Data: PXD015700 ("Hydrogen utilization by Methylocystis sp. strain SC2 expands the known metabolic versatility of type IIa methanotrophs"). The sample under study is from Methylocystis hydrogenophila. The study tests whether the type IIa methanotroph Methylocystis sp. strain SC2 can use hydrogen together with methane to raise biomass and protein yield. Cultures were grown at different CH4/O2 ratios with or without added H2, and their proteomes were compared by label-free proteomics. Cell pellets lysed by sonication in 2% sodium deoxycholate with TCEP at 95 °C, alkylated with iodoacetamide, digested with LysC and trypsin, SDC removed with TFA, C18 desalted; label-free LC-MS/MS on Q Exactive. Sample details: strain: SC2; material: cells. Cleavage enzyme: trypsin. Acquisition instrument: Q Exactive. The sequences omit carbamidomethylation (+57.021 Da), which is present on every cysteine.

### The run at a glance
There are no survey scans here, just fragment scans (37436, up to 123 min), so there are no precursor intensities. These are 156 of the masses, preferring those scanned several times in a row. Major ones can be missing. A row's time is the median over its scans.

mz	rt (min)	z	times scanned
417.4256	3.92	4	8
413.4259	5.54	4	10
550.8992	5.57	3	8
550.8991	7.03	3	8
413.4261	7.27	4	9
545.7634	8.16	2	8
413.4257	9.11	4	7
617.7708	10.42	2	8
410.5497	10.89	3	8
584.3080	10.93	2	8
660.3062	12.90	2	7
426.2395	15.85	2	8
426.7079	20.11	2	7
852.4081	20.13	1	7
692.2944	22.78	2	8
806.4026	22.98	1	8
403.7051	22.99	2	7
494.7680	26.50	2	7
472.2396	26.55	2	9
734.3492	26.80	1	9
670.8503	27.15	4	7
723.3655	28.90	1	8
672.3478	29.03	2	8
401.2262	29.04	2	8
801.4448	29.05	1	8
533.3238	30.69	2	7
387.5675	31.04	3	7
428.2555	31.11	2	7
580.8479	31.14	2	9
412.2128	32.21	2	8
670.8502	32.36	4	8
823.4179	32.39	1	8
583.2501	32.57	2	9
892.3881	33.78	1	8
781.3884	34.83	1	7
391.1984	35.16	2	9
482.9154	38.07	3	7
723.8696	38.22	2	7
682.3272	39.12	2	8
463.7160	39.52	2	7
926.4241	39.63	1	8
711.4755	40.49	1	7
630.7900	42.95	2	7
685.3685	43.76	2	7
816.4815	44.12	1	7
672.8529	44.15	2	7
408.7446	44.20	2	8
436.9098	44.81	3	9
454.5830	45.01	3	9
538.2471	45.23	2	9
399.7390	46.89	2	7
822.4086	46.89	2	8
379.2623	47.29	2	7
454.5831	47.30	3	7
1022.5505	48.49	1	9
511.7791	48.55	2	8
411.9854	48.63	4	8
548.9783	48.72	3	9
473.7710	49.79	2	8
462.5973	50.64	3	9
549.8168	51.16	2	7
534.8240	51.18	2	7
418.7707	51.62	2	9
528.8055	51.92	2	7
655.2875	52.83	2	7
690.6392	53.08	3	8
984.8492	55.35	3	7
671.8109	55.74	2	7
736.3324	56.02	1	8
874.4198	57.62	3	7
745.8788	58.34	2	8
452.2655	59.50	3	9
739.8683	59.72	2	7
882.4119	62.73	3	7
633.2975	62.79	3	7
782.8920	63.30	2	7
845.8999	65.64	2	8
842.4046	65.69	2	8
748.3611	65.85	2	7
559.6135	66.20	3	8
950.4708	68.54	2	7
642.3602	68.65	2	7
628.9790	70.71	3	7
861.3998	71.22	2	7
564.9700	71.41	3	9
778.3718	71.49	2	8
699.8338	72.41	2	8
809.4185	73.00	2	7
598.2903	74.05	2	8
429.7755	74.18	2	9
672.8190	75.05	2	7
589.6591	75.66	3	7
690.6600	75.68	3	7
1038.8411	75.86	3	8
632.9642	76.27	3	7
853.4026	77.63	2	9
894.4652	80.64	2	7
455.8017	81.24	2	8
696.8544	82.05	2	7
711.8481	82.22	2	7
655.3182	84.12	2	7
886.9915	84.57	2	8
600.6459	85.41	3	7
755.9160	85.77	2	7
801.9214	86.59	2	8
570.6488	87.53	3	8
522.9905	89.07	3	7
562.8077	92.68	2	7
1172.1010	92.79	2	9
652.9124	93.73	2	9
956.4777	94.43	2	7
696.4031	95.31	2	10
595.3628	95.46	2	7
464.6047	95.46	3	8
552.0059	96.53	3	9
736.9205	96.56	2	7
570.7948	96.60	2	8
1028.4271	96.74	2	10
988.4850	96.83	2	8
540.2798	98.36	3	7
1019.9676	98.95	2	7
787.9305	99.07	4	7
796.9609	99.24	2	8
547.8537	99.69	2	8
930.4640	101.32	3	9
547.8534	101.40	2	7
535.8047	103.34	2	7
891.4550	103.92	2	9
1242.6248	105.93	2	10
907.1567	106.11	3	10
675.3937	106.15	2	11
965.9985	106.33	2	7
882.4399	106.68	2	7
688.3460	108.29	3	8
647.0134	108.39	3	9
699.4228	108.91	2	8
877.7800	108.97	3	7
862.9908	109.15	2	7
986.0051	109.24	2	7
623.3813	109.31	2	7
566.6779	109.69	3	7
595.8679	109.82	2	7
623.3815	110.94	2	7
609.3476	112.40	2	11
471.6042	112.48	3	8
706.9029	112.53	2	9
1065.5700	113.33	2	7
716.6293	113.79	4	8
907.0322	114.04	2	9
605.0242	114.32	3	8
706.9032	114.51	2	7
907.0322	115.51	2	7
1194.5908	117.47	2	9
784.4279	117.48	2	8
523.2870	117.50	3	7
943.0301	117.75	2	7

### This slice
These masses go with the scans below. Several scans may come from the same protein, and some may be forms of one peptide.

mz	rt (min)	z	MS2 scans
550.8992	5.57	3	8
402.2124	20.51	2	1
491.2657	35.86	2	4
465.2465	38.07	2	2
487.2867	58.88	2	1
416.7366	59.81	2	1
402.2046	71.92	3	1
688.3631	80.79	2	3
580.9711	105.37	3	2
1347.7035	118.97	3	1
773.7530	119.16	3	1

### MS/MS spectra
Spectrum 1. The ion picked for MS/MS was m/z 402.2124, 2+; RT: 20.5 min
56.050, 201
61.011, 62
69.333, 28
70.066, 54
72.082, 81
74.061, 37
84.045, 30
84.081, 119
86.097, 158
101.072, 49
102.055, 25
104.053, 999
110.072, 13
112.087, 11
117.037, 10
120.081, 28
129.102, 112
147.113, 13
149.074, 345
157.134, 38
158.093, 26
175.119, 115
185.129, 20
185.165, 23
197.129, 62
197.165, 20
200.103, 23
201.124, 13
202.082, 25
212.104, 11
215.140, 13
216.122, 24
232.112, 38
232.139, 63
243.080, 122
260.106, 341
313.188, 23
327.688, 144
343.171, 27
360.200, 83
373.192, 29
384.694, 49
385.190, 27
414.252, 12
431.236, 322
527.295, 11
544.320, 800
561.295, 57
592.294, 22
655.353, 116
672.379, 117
Proposed peptide: MQLAQGR
How sure: confident
Source protein: Sulfite reductase subunit alpha (F7D13_10500, A0ABX6EI14, Methylocystis rosea)
Explained peaks: y1 = 175.119; y2 = 232.139; y3 = 360.200; y4 = 431.236; y4^2 = 216.122; y5 = 544.320; y6 = 672.379; b2 = 260.106; b3 = 373.192; y1-17 = 158.093; y3-17 = 343.171; y5-17 = 527.295; y6-17 = 655.353; b2-17 = 243.080; a2 = 232.112; LA-28 internal = 157.134; LA internal = 185.129; AQ internal = 200.103; QLA internal = 313.188; Imm-Q-17 = 84.045; Imm-L/I = 86.097; Imm-Q = 101.072; Imm-M = 104.053; Imm-R-17 = 112.087

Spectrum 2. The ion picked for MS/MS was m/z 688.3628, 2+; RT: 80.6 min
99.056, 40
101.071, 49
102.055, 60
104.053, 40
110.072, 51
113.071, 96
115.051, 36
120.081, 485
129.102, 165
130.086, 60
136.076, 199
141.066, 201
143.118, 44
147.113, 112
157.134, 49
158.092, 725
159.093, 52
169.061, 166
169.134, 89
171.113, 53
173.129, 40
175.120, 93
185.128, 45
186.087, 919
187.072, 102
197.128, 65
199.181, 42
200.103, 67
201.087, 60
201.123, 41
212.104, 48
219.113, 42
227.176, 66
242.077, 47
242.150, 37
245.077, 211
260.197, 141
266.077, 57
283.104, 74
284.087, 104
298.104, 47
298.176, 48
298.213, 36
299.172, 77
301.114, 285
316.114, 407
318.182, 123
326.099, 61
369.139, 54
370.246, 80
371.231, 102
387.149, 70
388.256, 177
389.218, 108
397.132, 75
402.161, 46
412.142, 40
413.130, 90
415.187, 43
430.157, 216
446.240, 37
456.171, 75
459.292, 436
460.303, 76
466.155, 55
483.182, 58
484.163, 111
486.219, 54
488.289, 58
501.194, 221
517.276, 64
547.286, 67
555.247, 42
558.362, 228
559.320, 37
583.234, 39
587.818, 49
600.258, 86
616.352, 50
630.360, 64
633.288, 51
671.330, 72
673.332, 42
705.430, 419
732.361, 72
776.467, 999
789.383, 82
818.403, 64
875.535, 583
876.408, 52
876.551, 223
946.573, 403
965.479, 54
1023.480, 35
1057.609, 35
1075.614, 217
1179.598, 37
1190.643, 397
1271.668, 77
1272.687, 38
Proposed peptide: NADEAVAFVAQLK
How sure: confident
Source protein: Sulfite reductase subunit alpha (F7D13_10500, A0ABX6EI14, Methylocystis rosea)
Explained peaks: y1 = 147.113; y2 = 260.197; y3 = 388.256; y4 = 459.292; y5 = 558.362; y6 = 705.430; y7 = 776.467; y8 = 875.535; y9 = 946.573; y10 = 1075.614; y11 = 1190.643; b2 = 186.087; b3 = 301.114; b4 = 430.157; b5 = 501.194; b6 = 600.258; y1-18 = 129.102; y1-17 = 130.086; y3-18 = 370.246; y3-17 = 371.231; y10-18 = 1057.609; b2-17 = 169.061; b3-18 = 283.104; b3-17 = 284.087; b4-18 = 412.142; b4-17 = 413.130; b5-18 = 483.182; b5-17 = 484.163; b6-17 = 583.234; a2 = 158.092; a4 = 402.161; AV-28 internal = 143.118; AV internal = 171.113; AD internal = 187.072; AQ internal = 200.103; EA internal = 201.087; AF internal = 219.113; QL internal = 242.150; DE internal = 245.077; ADE-18 internal = 298.104; VAQ internal = 299.172; ADE internal = 316.114; VAF internal = 318.182; ADEA internal = 387.149; AVAF internal = 389.218; FVAQ internal = 446.240; Imm-Q = 101.071; Imm-E = 102.055; Imm-F = 120.081

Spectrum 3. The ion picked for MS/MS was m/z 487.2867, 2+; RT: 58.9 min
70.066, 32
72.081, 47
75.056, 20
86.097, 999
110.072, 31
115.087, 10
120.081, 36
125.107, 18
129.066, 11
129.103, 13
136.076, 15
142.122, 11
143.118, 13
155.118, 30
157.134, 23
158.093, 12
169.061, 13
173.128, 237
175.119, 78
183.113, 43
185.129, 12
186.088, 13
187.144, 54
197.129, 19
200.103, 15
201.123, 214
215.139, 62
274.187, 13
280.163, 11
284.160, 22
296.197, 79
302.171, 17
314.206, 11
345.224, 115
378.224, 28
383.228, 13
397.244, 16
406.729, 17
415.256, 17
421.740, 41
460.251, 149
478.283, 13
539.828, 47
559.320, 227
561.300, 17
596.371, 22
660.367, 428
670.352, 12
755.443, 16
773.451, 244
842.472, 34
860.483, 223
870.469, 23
Proposed peptide: LSLTVDAVR
How sure: confident
Source protein: Sulfite reductase subunit alpha (F7D13_10500, A0ABX6EI14, Methylocystis rosea)
Explained peaks: y1 = 175.119; y2 = 274.187; y3 = 345.224; y4 = 460.251; y5 = 559.320; y5^2 = 280.163; y6 = 660.367; y7 = 773.451; y8 = 860.483; b2 = 201.123; b3 = 314.206; b4 = 415.256; y1-17 = 158.093; y7-18 = 755.443; y7-18^2 = 378.224; y8-18 = 842.472; y8-18^2 = 421.740; b2-18 = 183.113; b3-18 = 296.197; b4-18 = 397.244; a2 = 173.128; precursor-18^2 = 478.283; LT-28 internal = 187.144; LT-18 internal = 197.129; LT internal = 215.139; SLT-18 internal = 284.160; SLT internal = 302.171; Imm-V = 72.081; Imm-L/I = 86.097

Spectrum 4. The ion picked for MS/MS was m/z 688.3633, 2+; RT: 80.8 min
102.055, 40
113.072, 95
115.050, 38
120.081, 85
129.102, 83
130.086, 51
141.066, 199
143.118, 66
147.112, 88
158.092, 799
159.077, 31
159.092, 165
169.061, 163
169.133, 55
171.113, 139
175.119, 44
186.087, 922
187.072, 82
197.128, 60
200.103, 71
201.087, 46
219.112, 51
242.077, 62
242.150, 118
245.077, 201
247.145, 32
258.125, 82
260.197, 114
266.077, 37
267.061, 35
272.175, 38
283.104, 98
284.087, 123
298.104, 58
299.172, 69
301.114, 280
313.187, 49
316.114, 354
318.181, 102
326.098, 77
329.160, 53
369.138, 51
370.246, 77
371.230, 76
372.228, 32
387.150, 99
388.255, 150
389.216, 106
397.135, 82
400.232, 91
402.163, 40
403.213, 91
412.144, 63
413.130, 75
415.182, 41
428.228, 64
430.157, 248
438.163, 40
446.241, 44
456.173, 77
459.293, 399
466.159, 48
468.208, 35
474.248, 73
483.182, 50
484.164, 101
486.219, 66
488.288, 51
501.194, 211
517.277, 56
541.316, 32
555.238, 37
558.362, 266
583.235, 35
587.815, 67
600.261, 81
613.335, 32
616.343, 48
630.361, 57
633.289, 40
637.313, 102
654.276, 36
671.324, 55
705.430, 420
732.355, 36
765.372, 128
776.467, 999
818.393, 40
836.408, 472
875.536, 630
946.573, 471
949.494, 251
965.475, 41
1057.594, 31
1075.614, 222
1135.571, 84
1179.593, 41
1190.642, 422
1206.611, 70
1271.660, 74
The same precursor as scan 2 and at about the same time. Recurring here: scan 2's y4, y5, y6, y7, y8, y9, y10 and y11.
Proposed peptide: NADEAVAFVAQLK
How sure: confident
Source protein: Sulfite reductase subunit alpha (F7D13_10500, A0ABX6EI14, Methylocystis rosea)
Explained peaks: y1 = 147.112; y2 = 260.197; y3 = 388.255; y4 = 459.293; y5 = 558.362; y6 = 705.430; y7 = 776.467; y8 = 875.536; y9 = 946.573; y10 = 1075.614; y11 = 1190.642; b2 = 186.087; b3 = 301.114; b4 = 430.157; b5 = 501.194; b6 = 600.261; y1-18 = 129.102; y1-17 = 130.086; y3-18 = 370.246; y3-17 = 371.230; b2-17 = 169.061; b3-18 = 283.104; b3-17 = 284.087; b4-18 = 412.144; b4-17 = 413.130; b5-18 = 483.182; b5-17 = 484.164; b6-17 = 583.235; b7-17 = 654.276; a2 = 158.092; a4 = 402.163; AV-28 internal = 143.118; AD-28 internal = 159.077; AV internal = 171.113; AD internal = 187.072; AQ internal = 200.103; EA internal = 201.087; AF internal = 219.112; QL internal = 242.150; DE internal = 245.077; FV internal = 247.145; ADE-18 internal = 298.104; VAQ internal = 299.172; AQL internal = 313.187; ADE internal = 316.114; VAF internal = 318.181; ADEA internal = 387.150; AVAF internal = 389.216; DEAV internal = 415.182; FVAQ internal = 446.241; Imm-E = 102.055; Imm-F = 120.081

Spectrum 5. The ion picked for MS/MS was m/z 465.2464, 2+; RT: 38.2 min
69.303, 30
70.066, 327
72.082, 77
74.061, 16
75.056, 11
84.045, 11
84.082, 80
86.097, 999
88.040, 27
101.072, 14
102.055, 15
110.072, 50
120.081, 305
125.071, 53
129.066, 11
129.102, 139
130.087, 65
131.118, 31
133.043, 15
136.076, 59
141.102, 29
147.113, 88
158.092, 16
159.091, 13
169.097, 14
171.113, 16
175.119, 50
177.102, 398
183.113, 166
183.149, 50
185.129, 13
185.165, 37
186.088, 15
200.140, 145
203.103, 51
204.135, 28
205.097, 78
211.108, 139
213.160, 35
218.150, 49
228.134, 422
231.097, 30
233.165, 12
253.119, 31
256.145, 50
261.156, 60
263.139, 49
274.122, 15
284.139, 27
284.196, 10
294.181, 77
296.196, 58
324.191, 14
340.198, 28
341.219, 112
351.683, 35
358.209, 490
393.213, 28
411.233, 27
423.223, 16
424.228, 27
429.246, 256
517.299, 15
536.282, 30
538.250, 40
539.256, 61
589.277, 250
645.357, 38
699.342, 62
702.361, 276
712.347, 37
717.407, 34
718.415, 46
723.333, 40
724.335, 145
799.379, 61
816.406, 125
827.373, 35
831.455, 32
Proposed peptide: LNLCAPGGK
How sure: confident
Source protein: Sulfite reductase subunit alpha (F7D13_10500, A0ABX6EI14, Methylocystis rosea)
Explained peaks: y1 = 147.113; y2 = 204.135; y3 = 261.156; y4 = 358.209; y5 = 429.246; y6 = 589.277; y7 = 702.361; y7^2 = 351.683; y8 = 816.406; b2 = 228.134; b3 = 341.219; y1-18 = 129.102; y1-17 = 130.087; y4-18 = 340.198; y8-17 = 799.379; b2-17 = 211.108; b3-17 = 324.191; a2 = 200.140; AP-28 internal = 141.102; AP internal = 169.097; LC internal = 274.122; Imm-P = 70.066; Imm-K-17 = 84.082; Imm-L/I = 86.097; Imm-C(cam) = 133.043

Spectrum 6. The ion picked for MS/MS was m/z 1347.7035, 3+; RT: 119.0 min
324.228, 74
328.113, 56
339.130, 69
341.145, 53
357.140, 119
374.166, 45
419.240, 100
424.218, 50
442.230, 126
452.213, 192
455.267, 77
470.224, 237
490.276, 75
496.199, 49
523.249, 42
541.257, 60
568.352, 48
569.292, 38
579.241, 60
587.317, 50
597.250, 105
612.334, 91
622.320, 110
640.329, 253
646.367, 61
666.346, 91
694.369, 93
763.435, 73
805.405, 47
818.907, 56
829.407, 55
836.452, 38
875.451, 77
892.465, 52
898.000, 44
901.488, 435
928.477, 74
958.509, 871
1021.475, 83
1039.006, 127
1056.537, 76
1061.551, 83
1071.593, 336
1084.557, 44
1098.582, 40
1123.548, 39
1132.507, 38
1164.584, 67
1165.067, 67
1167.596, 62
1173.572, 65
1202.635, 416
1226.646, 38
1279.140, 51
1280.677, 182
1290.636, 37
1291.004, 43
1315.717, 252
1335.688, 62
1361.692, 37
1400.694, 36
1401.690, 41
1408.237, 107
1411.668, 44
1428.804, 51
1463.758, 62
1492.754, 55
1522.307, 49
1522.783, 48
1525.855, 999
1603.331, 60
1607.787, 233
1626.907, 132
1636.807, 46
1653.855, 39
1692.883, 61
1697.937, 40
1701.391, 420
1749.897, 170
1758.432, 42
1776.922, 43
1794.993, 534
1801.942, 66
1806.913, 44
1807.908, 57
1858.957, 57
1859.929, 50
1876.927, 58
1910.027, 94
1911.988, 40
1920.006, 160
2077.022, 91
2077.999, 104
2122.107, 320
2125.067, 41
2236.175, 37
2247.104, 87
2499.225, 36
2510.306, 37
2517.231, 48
Proposed peptide: unassigned

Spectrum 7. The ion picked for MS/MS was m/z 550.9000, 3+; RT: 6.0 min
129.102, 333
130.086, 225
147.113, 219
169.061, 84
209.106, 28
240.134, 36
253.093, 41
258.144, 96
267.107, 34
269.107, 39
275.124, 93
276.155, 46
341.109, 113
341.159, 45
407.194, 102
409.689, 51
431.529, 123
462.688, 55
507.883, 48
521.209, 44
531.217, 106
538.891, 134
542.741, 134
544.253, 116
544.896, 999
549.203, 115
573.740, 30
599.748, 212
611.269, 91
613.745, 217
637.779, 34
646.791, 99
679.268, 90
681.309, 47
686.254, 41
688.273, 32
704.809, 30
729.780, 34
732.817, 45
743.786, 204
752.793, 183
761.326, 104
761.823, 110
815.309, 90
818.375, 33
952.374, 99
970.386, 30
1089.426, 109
Proposed peptide: not identified

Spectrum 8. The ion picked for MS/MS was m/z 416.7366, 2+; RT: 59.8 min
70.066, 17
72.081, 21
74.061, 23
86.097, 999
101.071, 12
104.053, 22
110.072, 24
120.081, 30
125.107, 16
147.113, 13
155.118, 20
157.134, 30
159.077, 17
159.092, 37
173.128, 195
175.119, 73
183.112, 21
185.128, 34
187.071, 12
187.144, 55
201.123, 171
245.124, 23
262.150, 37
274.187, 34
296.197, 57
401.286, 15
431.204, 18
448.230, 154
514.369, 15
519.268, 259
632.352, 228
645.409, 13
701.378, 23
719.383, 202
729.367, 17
Proposed peptide: LSLAWSR
How sure: confident
Source protein: Sulfite reductase subunit alpha (F7D13_10500, A0ABX6EI14, Methylocystis rosea)
Explained peaks: y1 = 175.119; y2 = 262.150; y3 = 448.230; y4 = 519.268; y5 = 632.352; y6 = 719.383; b2 = 201.123; y2-17 = 245.124; y3-17 = 431.204; y6-18 = 701.378; b2-18 = 183.112; b3-18 = 296.197; a2 = 173.128; LA-28 internal = 157.134; LA internal = 185.128; Imm-L/I = 86.097; Imm-W = 159.092

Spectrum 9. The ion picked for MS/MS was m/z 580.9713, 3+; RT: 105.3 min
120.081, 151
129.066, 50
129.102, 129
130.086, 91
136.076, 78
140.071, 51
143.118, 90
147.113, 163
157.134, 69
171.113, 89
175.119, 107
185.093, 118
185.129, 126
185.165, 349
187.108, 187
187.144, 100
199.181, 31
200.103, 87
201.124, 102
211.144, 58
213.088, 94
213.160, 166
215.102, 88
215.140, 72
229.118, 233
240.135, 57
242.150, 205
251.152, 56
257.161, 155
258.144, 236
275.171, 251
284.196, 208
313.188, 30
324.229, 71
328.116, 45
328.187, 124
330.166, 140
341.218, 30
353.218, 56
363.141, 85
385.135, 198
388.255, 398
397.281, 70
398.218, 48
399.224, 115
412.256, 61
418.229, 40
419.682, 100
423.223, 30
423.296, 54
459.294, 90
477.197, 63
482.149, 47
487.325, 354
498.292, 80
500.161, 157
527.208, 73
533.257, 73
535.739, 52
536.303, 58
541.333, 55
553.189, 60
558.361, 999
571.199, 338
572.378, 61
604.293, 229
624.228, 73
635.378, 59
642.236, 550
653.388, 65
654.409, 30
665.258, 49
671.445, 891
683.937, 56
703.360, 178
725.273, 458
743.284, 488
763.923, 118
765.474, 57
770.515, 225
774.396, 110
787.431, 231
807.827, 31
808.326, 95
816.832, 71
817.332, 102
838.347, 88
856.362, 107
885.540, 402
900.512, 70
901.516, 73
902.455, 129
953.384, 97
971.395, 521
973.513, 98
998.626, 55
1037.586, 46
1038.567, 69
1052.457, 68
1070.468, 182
Proposed peptide: DPDGDAATLDVLAVLQK
How sure: fairly confident
Alternatives: PDDGDAATLDVLAVLQK (doubtful)
Source protein: Sulfite reductase subunit alpha (F7D13_10500, A0ABX6EI14, Methylocystis rosea)
Explained peaks for the leading candidate: y1 = 147.113; y2 = 275.171; y3 = 388.255; y4 = 487.325; y5 = 558.361; y6 = 671.445; y7 = 770.515; y8 = 885.540; y9 = 998.626; b2 = 213.088; b3 = 328.116; b4 = 385.135; b5 = 500.161; b6 = 571.199; b7 = 642.236; b8 = 743.284; b9 = 856.362; b10 = 971.395; b11 = 1070.468; y1-18 = 129.102; y1-17 = 130.086; y2-18 = 257.161; y2-17 = 258.144; y5-17 = 541.333; b5-18 = 482.149; b6-18 = 553.189; b7-18 = 624.228; b8-18 = 725.273; b10-18 = 953.384; b11-18 = 1052.457; a2 = 185.093; AV-28 internal = 143.118; LA-28 internal = 157.134; AV internal = 171.113; LA internal = 185.129; VL-28 internal = 185.165; DV-28 internal = 187.108; TL-28 internal = 187.144; LD-28 internal = 201.124; VL internal = 213.160; DV internal = 215.102; TL internal = 215.140; LD internal = 229.118; LQ internal = 242.150; VLA internal = 284.196; LDV internal = 328.187; TLD internal = 330.166; VLQ internal = 341.218; LAVL internal = 397.281; DVLA internal = 399.224; AVLQ internal = 412.256; PDGDAA internal = 527.208
Probably co-isolated: ETPLLVIAGAAVADEAAK (3+, m/z 580.33): y4 = 418.229; y5 = 533.257; y6 = 604.293; b6 = 653.388; y7 = 703.360; y8 = 774.396; y10 = 902.455

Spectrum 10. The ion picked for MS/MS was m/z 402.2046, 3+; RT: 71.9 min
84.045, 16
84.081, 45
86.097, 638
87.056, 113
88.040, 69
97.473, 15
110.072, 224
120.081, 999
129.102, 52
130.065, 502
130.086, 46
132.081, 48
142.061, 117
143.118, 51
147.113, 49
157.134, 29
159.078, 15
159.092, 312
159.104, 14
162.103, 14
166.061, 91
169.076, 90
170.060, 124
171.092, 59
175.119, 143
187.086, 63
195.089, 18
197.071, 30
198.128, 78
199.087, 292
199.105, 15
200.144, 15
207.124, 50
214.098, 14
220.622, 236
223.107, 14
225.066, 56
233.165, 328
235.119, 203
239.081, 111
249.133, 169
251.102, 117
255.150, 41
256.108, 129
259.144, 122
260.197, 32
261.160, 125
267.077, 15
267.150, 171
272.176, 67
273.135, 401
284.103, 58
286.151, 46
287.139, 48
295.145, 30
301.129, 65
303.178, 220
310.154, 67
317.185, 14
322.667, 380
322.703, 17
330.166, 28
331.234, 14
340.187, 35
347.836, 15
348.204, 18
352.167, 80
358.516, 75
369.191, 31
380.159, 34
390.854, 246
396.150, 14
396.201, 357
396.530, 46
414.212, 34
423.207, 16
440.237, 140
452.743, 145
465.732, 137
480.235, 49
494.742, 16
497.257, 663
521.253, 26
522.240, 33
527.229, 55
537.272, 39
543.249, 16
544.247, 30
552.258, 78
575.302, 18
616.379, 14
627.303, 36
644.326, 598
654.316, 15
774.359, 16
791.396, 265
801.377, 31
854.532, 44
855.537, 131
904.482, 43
Proposed peptide: NWLFFGHQR
How sure: confident
Source protein: Sulfite reductase subunit alpha (F7D13_10500, A0ABX6EI14, Methylocystis rosea)
Explained peaks: y1 = 175.119; y2 = 303.178; y3 = 440.237; y3^2 = 220.622; y4 = 497.257; y4^2 = 249.133; y5 = 644.326; y5^2 = 322.667; y6 = 791.396; y6^2 = 396.201; y7 = 904.482; y7^2 = 452.743; b2 = 301.129; b3 = 414.212; y2-17 = 286.151; y3-17 = 423.207; y4-17 = 480.235; y5-17 = 627.303; y8-17^2 = 537.272; b2-17 = 284.103; a1 = 87.056; a2 = 273.135; precursor-17^3 = 396.530; GH internal = 195.089; LF-28 internal = 233.165; LF internal = 261.160; FF-28 internal = 267.150; FF internal = 295.145; FFG internal = 352.167; Imm-Q-17 = 84.045; Imm-L/I = 86.097; Imm-H = 110.072; Imm-F = 120.081; Imm-W = 159.092

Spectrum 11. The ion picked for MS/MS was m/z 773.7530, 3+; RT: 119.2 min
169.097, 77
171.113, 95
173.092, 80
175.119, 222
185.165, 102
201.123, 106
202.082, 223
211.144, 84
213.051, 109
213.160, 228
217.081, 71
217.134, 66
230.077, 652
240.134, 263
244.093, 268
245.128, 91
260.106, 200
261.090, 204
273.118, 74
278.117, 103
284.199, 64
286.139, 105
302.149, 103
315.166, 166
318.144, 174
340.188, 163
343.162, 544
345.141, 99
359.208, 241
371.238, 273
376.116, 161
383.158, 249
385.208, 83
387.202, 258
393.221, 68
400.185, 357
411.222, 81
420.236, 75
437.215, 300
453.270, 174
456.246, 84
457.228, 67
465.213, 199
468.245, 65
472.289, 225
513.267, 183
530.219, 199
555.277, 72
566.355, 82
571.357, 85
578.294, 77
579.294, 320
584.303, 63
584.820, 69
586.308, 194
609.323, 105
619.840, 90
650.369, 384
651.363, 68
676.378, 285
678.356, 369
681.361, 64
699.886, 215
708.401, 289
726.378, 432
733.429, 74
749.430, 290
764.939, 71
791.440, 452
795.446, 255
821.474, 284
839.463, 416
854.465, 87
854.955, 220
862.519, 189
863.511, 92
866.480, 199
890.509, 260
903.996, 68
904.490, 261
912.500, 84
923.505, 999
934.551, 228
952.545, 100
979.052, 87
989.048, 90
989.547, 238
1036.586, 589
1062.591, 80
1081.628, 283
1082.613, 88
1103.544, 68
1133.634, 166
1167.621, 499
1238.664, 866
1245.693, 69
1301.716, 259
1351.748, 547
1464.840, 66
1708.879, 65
Proposed peptide: NDLGLVDQIIAMLGASHVTPVR
How sure: confident
Source protein: Sulfite reductase subunit alpha (F7D13_10500, A0ABX6EI14, Methylocystis rosea)
Explained peaks: y1 = 175.119; y3 = 371.238; y4 = 472.289; y5 = 571.357; y7 = 795.446; y8 = 866.480; y9 = 923.505; y10 = 1036.586; y11 = 1167.621; y12 = 1238.664; y12^2 = 619.840; y13 = 1351.748; y13^2 = 676.378; y14 = 1464.840; y16^2 = 854.465; y17^2 = 903.996; y19^2 = 989.048; b2 = 230.077; b3 = 343.162; b4 = 400.185; b5 = 513.267; b2-17 = 213.051; b4-17 = 383.158; a2 = 202.082; a3 = 315.166; LGL internal = 284.199; DLG internal = 286.139; GLVD internal = 385.208; LVDQ internal = 456.246

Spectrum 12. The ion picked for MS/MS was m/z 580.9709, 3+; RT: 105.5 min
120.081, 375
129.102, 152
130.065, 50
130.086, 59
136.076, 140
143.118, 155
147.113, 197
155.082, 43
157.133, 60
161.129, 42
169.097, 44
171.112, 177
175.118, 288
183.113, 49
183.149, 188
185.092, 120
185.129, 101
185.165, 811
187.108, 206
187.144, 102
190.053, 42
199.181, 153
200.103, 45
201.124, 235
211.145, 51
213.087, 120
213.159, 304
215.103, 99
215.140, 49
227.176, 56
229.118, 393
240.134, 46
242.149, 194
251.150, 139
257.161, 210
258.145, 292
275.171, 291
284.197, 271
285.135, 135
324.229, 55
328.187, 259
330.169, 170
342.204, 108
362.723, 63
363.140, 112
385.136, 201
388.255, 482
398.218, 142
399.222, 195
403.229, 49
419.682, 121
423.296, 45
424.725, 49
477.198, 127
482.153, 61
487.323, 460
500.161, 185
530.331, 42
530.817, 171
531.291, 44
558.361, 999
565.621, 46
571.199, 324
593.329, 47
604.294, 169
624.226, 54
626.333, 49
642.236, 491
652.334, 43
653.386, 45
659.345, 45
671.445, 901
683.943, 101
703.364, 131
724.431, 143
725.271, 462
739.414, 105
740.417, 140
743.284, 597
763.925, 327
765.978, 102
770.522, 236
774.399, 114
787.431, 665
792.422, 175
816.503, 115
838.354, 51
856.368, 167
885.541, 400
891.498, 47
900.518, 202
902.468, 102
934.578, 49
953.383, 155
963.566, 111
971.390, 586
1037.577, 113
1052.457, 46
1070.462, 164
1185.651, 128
The same precursor as scan 9 and at about the same time. Recurring here: scan 9's b11, y1, y2, y3, y4, y5, y6 and y8.
Proposed peptide: DPDGDAATLDVLAVLQK
How sure: fairly confident
Source protein: Sulfite reductase subunit alpha (F7D13_10500, A0ABX6EI14, Methylocystis rosea)
Explained peaks: y1 = 147.113; y2 = 275.171; y3 = 388.255; y4 = 487.323; y5 = 558.361; y6 = 671.445; y8 = 885.541; b2 = 213.087; b4 = 385.136; b5 = 500.161; b6 = 571.199; b7 = 642.236; b8 = 743.284; b9 = 856.368; b10 = 971.390; b11 = 1070.462; y1-18 = 129.102; y1-17 = 130.086; y2-18 = 257.161; y2-17 = 258.145; b5-18 = 482.153; b7-18 = 624.226; b8-18 = 725.271; b9-18 = 838.354; b10-18 = 953.383; b11-18 = 1052.457; a2 = 185.092; AV-28 internal = 143.118; LA-28 internal = 157.133; AV internal = 171.112; LA internal = 185.129; VL-28 internal = 185.165; DV-28 internal = 187.108; TL-28 internal = 187.144; LD-28 internal = 201.124; VL internal = 213.159; DV internal = 215.103; TL internal = 215.140; LD internal = 229.118; LQ internal = 242.149; VLA internal = 284.197; LDV internal = 328.187; TLD internal = 330.169; DVLA internal = 399.222
Probably co-isolated: ETPLLVIAGAAVADEAAK (3+, m/z 580.33): y6 = 604.294; b6 = 653.386; y7 = 703.364; y8 = 774.399; y13 = 1185.651

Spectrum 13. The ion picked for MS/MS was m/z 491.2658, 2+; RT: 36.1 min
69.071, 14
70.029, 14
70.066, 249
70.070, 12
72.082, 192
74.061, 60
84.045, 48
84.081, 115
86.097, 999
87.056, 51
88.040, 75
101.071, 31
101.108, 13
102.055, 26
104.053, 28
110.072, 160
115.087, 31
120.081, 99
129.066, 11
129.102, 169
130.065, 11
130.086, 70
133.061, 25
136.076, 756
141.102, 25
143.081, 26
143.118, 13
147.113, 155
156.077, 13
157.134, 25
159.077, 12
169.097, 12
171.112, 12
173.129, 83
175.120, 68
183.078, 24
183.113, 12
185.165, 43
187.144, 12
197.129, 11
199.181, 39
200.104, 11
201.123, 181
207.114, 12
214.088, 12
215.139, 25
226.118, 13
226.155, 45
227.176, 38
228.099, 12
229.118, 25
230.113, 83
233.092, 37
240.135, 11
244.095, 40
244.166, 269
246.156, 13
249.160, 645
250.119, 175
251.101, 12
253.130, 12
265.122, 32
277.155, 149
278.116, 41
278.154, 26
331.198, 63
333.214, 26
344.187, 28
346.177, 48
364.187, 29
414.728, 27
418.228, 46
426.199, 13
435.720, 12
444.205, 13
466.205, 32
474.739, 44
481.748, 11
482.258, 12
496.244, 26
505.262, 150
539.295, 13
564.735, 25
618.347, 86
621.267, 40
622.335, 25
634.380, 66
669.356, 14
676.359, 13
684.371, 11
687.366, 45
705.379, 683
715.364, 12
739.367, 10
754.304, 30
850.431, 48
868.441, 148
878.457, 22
Proposed peptide: LYSISSSPK
How sure: confident
Source protein: Sulfite reductase subunit alpha (F7D13_10500, A0ABX6EI14, Methylocystis rosea)
Explained peaks: y1 = 147.113; y2 = 244.166; y3 = 331.198; y4 = 418.228; y5 = 505.262; y6 = 618.347; y7 = 705.379; y8 = 868.441; b2 = 277.155; b3 = 364.187; y1-18 = 129.102; y1-17 = 130.086; y2-18 = 226.155; y7-18 = 687.366; y7-18^2 = 344.187; y8-18 = 850.431; b3-18 = 346.177; a2 = 249.160; precursor-18^2 = 482.258; SI-28 internal = 173.129; SI-18 internal = 183.113; SI internal = 201.123; YS-18 internal = 233.092; YS internal = 251.101; Imm-P = 70.066; Imm-K-17 = 84.081; Imm-L/I = 86.097; Imm-K = 101.108; Imm-Y = 136.076

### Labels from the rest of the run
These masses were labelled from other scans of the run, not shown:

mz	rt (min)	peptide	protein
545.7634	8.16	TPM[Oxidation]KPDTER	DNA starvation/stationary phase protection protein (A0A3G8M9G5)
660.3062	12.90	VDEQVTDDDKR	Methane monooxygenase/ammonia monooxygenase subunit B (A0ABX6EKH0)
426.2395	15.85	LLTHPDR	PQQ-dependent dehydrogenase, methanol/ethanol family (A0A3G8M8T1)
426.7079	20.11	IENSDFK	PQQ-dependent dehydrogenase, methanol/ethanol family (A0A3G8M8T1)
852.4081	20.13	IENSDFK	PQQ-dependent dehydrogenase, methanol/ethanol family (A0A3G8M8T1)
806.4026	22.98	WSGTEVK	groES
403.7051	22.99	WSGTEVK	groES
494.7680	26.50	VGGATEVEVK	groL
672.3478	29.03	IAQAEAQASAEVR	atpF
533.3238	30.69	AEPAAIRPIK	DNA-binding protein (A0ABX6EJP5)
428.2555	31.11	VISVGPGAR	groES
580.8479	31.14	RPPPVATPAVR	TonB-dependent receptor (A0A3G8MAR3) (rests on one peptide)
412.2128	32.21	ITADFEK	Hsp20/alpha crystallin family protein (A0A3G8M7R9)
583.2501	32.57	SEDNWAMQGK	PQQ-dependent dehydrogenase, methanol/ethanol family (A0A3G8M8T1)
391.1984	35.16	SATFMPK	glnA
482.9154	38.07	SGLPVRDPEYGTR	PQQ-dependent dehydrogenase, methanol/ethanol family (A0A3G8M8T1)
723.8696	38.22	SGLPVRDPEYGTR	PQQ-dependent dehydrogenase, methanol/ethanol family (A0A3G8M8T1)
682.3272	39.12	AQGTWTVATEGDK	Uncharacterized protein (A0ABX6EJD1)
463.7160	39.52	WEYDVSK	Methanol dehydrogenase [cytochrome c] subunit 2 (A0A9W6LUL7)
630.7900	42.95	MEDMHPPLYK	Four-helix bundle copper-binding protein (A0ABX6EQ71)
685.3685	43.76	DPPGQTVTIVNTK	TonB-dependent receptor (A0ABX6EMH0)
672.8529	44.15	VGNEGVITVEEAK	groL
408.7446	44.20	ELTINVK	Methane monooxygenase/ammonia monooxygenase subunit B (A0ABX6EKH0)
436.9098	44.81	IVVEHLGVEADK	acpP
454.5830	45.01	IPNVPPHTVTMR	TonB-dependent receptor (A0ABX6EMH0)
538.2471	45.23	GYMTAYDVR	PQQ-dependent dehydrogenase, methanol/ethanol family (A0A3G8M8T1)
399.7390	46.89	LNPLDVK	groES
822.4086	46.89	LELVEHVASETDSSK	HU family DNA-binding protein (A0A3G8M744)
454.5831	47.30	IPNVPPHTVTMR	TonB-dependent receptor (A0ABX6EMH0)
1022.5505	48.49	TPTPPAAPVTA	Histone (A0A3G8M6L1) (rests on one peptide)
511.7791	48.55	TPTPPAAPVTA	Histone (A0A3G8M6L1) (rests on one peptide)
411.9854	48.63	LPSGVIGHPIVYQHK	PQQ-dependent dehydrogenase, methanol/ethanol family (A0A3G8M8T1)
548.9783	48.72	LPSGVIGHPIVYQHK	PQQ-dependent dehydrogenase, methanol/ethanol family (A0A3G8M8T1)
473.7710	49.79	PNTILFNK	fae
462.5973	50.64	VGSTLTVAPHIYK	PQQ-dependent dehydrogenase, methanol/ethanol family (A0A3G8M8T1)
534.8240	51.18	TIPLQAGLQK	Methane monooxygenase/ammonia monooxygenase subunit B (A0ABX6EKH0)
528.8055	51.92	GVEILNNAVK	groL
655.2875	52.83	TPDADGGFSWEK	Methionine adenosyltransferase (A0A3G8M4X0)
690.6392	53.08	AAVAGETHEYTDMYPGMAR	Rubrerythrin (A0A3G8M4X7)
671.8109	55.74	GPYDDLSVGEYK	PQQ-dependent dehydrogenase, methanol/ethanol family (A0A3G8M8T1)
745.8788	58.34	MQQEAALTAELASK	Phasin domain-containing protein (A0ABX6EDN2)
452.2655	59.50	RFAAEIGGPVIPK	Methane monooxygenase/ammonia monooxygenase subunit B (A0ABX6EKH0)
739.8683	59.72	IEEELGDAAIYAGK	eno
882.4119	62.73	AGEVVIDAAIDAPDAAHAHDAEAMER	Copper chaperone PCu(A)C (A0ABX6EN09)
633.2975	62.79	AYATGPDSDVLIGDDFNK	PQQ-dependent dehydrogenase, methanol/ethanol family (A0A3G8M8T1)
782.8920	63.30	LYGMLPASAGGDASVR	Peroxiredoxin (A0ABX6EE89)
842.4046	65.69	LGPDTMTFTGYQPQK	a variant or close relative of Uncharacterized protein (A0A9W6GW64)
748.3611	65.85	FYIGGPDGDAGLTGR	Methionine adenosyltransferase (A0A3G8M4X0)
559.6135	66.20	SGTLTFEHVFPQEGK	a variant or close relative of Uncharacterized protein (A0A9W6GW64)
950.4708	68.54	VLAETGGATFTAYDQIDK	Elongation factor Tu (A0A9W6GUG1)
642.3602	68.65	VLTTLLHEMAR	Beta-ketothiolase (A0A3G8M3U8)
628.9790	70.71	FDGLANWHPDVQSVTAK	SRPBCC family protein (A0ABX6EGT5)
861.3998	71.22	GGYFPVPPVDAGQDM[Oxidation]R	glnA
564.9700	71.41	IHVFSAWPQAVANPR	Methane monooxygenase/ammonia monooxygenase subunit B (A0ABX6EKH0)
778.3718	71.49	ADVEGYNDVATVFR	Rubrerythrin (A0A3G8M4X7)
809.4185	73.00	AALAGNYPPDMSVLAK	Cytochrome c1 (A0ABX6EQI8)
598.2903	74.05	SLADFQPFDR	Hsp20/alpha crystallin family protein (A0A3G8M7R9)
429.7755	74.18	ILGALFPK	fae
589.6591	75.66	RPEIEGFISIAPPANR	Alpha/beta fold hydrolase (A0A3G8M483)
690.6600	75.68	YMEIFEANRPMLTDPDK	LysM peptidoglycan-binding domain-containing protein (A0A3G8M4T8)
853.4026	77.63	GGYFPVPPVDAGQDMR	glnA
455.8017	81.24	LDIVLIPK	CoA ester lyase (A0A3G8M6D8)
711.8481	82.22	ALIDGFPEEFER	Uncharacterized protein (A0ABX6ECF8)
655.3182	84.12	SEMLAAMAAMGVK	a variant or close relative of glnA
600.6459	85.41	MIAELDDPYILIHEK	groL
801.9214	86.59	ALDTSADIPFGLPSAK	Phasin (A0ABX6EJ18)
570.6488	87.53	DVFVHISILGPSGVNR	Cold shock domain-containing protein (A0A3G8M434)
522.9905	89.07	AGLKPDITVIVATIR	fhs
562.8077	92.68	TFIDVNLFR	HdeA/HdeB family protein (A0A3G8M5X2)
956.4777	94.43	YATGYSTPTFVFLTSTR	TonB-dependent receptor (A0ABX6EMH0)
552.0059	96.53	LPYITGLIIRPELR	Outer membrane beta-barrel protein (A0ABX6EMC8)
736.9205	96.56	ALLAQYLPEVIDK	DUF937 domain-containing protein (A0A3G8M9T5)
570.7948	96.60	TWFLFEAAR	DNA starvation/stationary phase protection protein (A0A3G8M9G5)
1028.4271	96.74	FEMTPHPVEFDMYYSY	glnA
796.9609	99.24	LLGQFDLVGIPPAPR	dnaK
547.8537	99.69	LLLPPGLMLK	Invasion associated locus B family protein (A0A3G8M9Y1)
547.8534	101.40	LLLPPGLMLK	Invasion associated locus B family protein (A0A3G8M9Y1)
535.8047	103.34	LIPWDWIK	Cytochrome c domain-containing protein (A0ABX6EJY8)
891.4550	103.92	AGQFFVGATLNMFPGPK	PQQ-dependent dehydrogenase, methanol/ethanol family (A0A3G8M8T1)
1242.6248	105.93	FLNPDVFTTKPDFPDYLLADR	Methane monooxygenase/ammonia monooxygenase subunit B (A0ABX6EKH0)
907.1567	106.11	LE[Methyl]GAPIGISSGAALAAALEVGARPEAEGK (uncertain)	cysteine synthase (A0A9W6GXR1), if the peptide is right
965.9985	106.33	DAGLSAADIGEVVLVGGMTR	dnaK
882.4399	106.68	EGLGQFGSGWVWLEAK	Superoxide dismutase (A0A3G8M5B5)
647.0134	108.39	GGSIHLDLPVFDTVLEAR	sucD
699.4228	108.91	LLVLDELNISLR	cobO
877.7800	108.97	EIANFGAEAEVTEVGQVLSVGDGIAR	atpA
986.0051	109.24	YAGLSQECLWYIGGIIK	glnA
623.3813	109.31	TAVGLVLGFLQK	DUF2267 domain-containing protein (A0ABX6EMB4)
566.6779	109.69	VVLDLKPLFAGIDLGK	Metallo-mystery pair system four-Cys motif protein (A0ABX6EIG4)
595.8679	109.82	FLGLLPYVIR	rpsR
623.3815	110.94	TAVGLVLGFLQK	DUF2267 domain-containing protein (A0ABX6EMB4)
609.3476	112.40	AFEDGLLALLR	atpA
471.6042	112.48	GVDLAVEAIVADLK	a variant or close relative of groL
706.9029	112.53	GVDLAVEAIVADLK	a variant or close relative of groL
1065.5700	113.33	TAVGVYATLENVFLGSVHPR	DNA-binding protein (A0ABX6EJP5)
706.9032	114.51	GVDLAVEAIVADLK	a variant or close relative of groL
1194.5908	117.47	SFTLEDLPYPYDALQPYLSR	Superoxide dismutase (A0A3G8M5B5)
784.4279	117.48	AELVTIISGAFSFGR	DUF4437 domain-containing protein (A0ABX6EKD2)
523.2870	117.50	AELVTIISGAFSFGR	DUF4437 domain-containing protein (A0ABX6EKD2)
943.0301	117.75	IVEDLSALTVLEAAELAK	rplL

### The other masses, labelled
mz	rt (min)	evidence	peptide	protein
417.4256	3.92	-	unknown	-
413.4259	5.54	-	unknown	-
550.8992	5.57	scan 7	unknown	-
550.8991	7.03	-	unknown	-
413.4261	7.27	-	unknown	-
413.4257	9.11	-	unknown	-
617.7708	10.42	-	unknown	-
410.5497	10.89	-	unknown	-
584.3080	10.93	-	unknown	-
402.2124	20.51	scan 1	MQLAQGR	Sulfite reductase subunit alpha (A0ABX6EI14)
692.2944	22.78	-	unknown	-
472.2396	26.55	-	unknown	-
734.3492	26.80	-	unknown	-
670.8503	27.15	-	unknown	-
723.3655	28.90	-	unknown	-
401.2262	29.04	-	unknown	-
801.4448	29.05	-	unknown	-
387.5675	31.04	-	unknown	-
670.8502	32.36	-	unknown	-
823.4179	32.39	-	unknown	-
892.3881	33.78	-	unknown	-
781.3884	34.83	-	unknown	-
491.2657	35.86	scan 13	LYSISSSPK	Sulfite reductase subunit alpha (A0ABX6EI14)
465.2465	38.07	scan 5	LNLCAPGGK	Sulfite reductase subunit alpha (A0ABX6EI14)
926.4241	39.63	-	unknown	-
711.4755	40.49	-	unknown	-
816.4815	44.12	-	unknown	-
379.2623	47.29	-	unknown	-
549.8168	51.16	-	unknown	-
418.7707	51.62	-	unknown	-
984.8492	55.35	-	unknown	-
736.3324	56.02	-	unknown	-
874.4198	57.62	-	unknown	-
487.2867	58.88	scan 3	LSLTVDAVR	Sulfite reductase subunit alpha (A0ABX6EI14)
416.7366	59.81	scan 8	LSLAWSR	Sulfite reductase subunit alpha (A0ABX6EI14)
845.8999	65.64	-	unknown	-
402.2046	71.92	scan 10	NWLFFGHQR	Sulfite reductase subunit alpha (A0ABX6EI14)
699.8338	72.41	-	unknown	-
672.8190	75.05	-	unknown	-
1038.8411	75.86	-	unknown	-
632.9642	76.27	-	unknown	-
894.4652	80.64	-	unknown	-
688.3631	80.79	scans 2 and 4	NADEAVAFVAQLK	Sulfite reductase subunit alpha (A0ABX6EI14)
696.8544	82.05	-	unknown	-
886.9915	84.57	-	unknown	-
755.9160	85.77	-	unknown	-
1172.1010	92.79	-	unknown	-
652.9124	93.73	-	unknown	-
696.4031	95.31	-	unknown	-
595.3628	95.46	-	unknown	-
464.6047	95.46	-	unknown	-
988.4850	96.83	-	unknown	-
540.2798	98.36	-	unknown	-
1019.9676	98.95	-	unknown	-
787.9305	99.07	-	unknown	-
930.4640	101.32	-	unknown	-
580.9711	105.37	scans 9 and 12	DPDGDAATLDVLAVLQK	Sulfite reductase subunit alpha (A0ABX6EI14)
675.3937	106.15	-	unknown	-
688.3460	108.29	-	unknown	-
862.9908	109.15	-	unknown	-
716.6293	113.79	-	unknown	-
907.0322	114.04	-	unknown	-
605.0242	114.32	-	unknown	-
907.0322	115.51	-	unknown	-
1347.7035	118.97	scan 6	unknown	-
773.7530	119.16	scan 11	NDLGLVDQIIAMLGASHVTPVR	Sulfite reductase subunit alpha (A0ABX6EI14)

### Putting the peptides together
- Scans 1, 2, 3, 4, 5, 8, 9, 10, 11, 12 and 13: 9 peptides of Sulfite reductase subunit alpha (F7D13_10500, A0ABX6EI14, Methylocystis rosea). These scans cover residues 75-81, 118-126, 213-234, 279-295, 317-325, 331-339, 413-421, 444-450 and 507-519 of its 529 residues.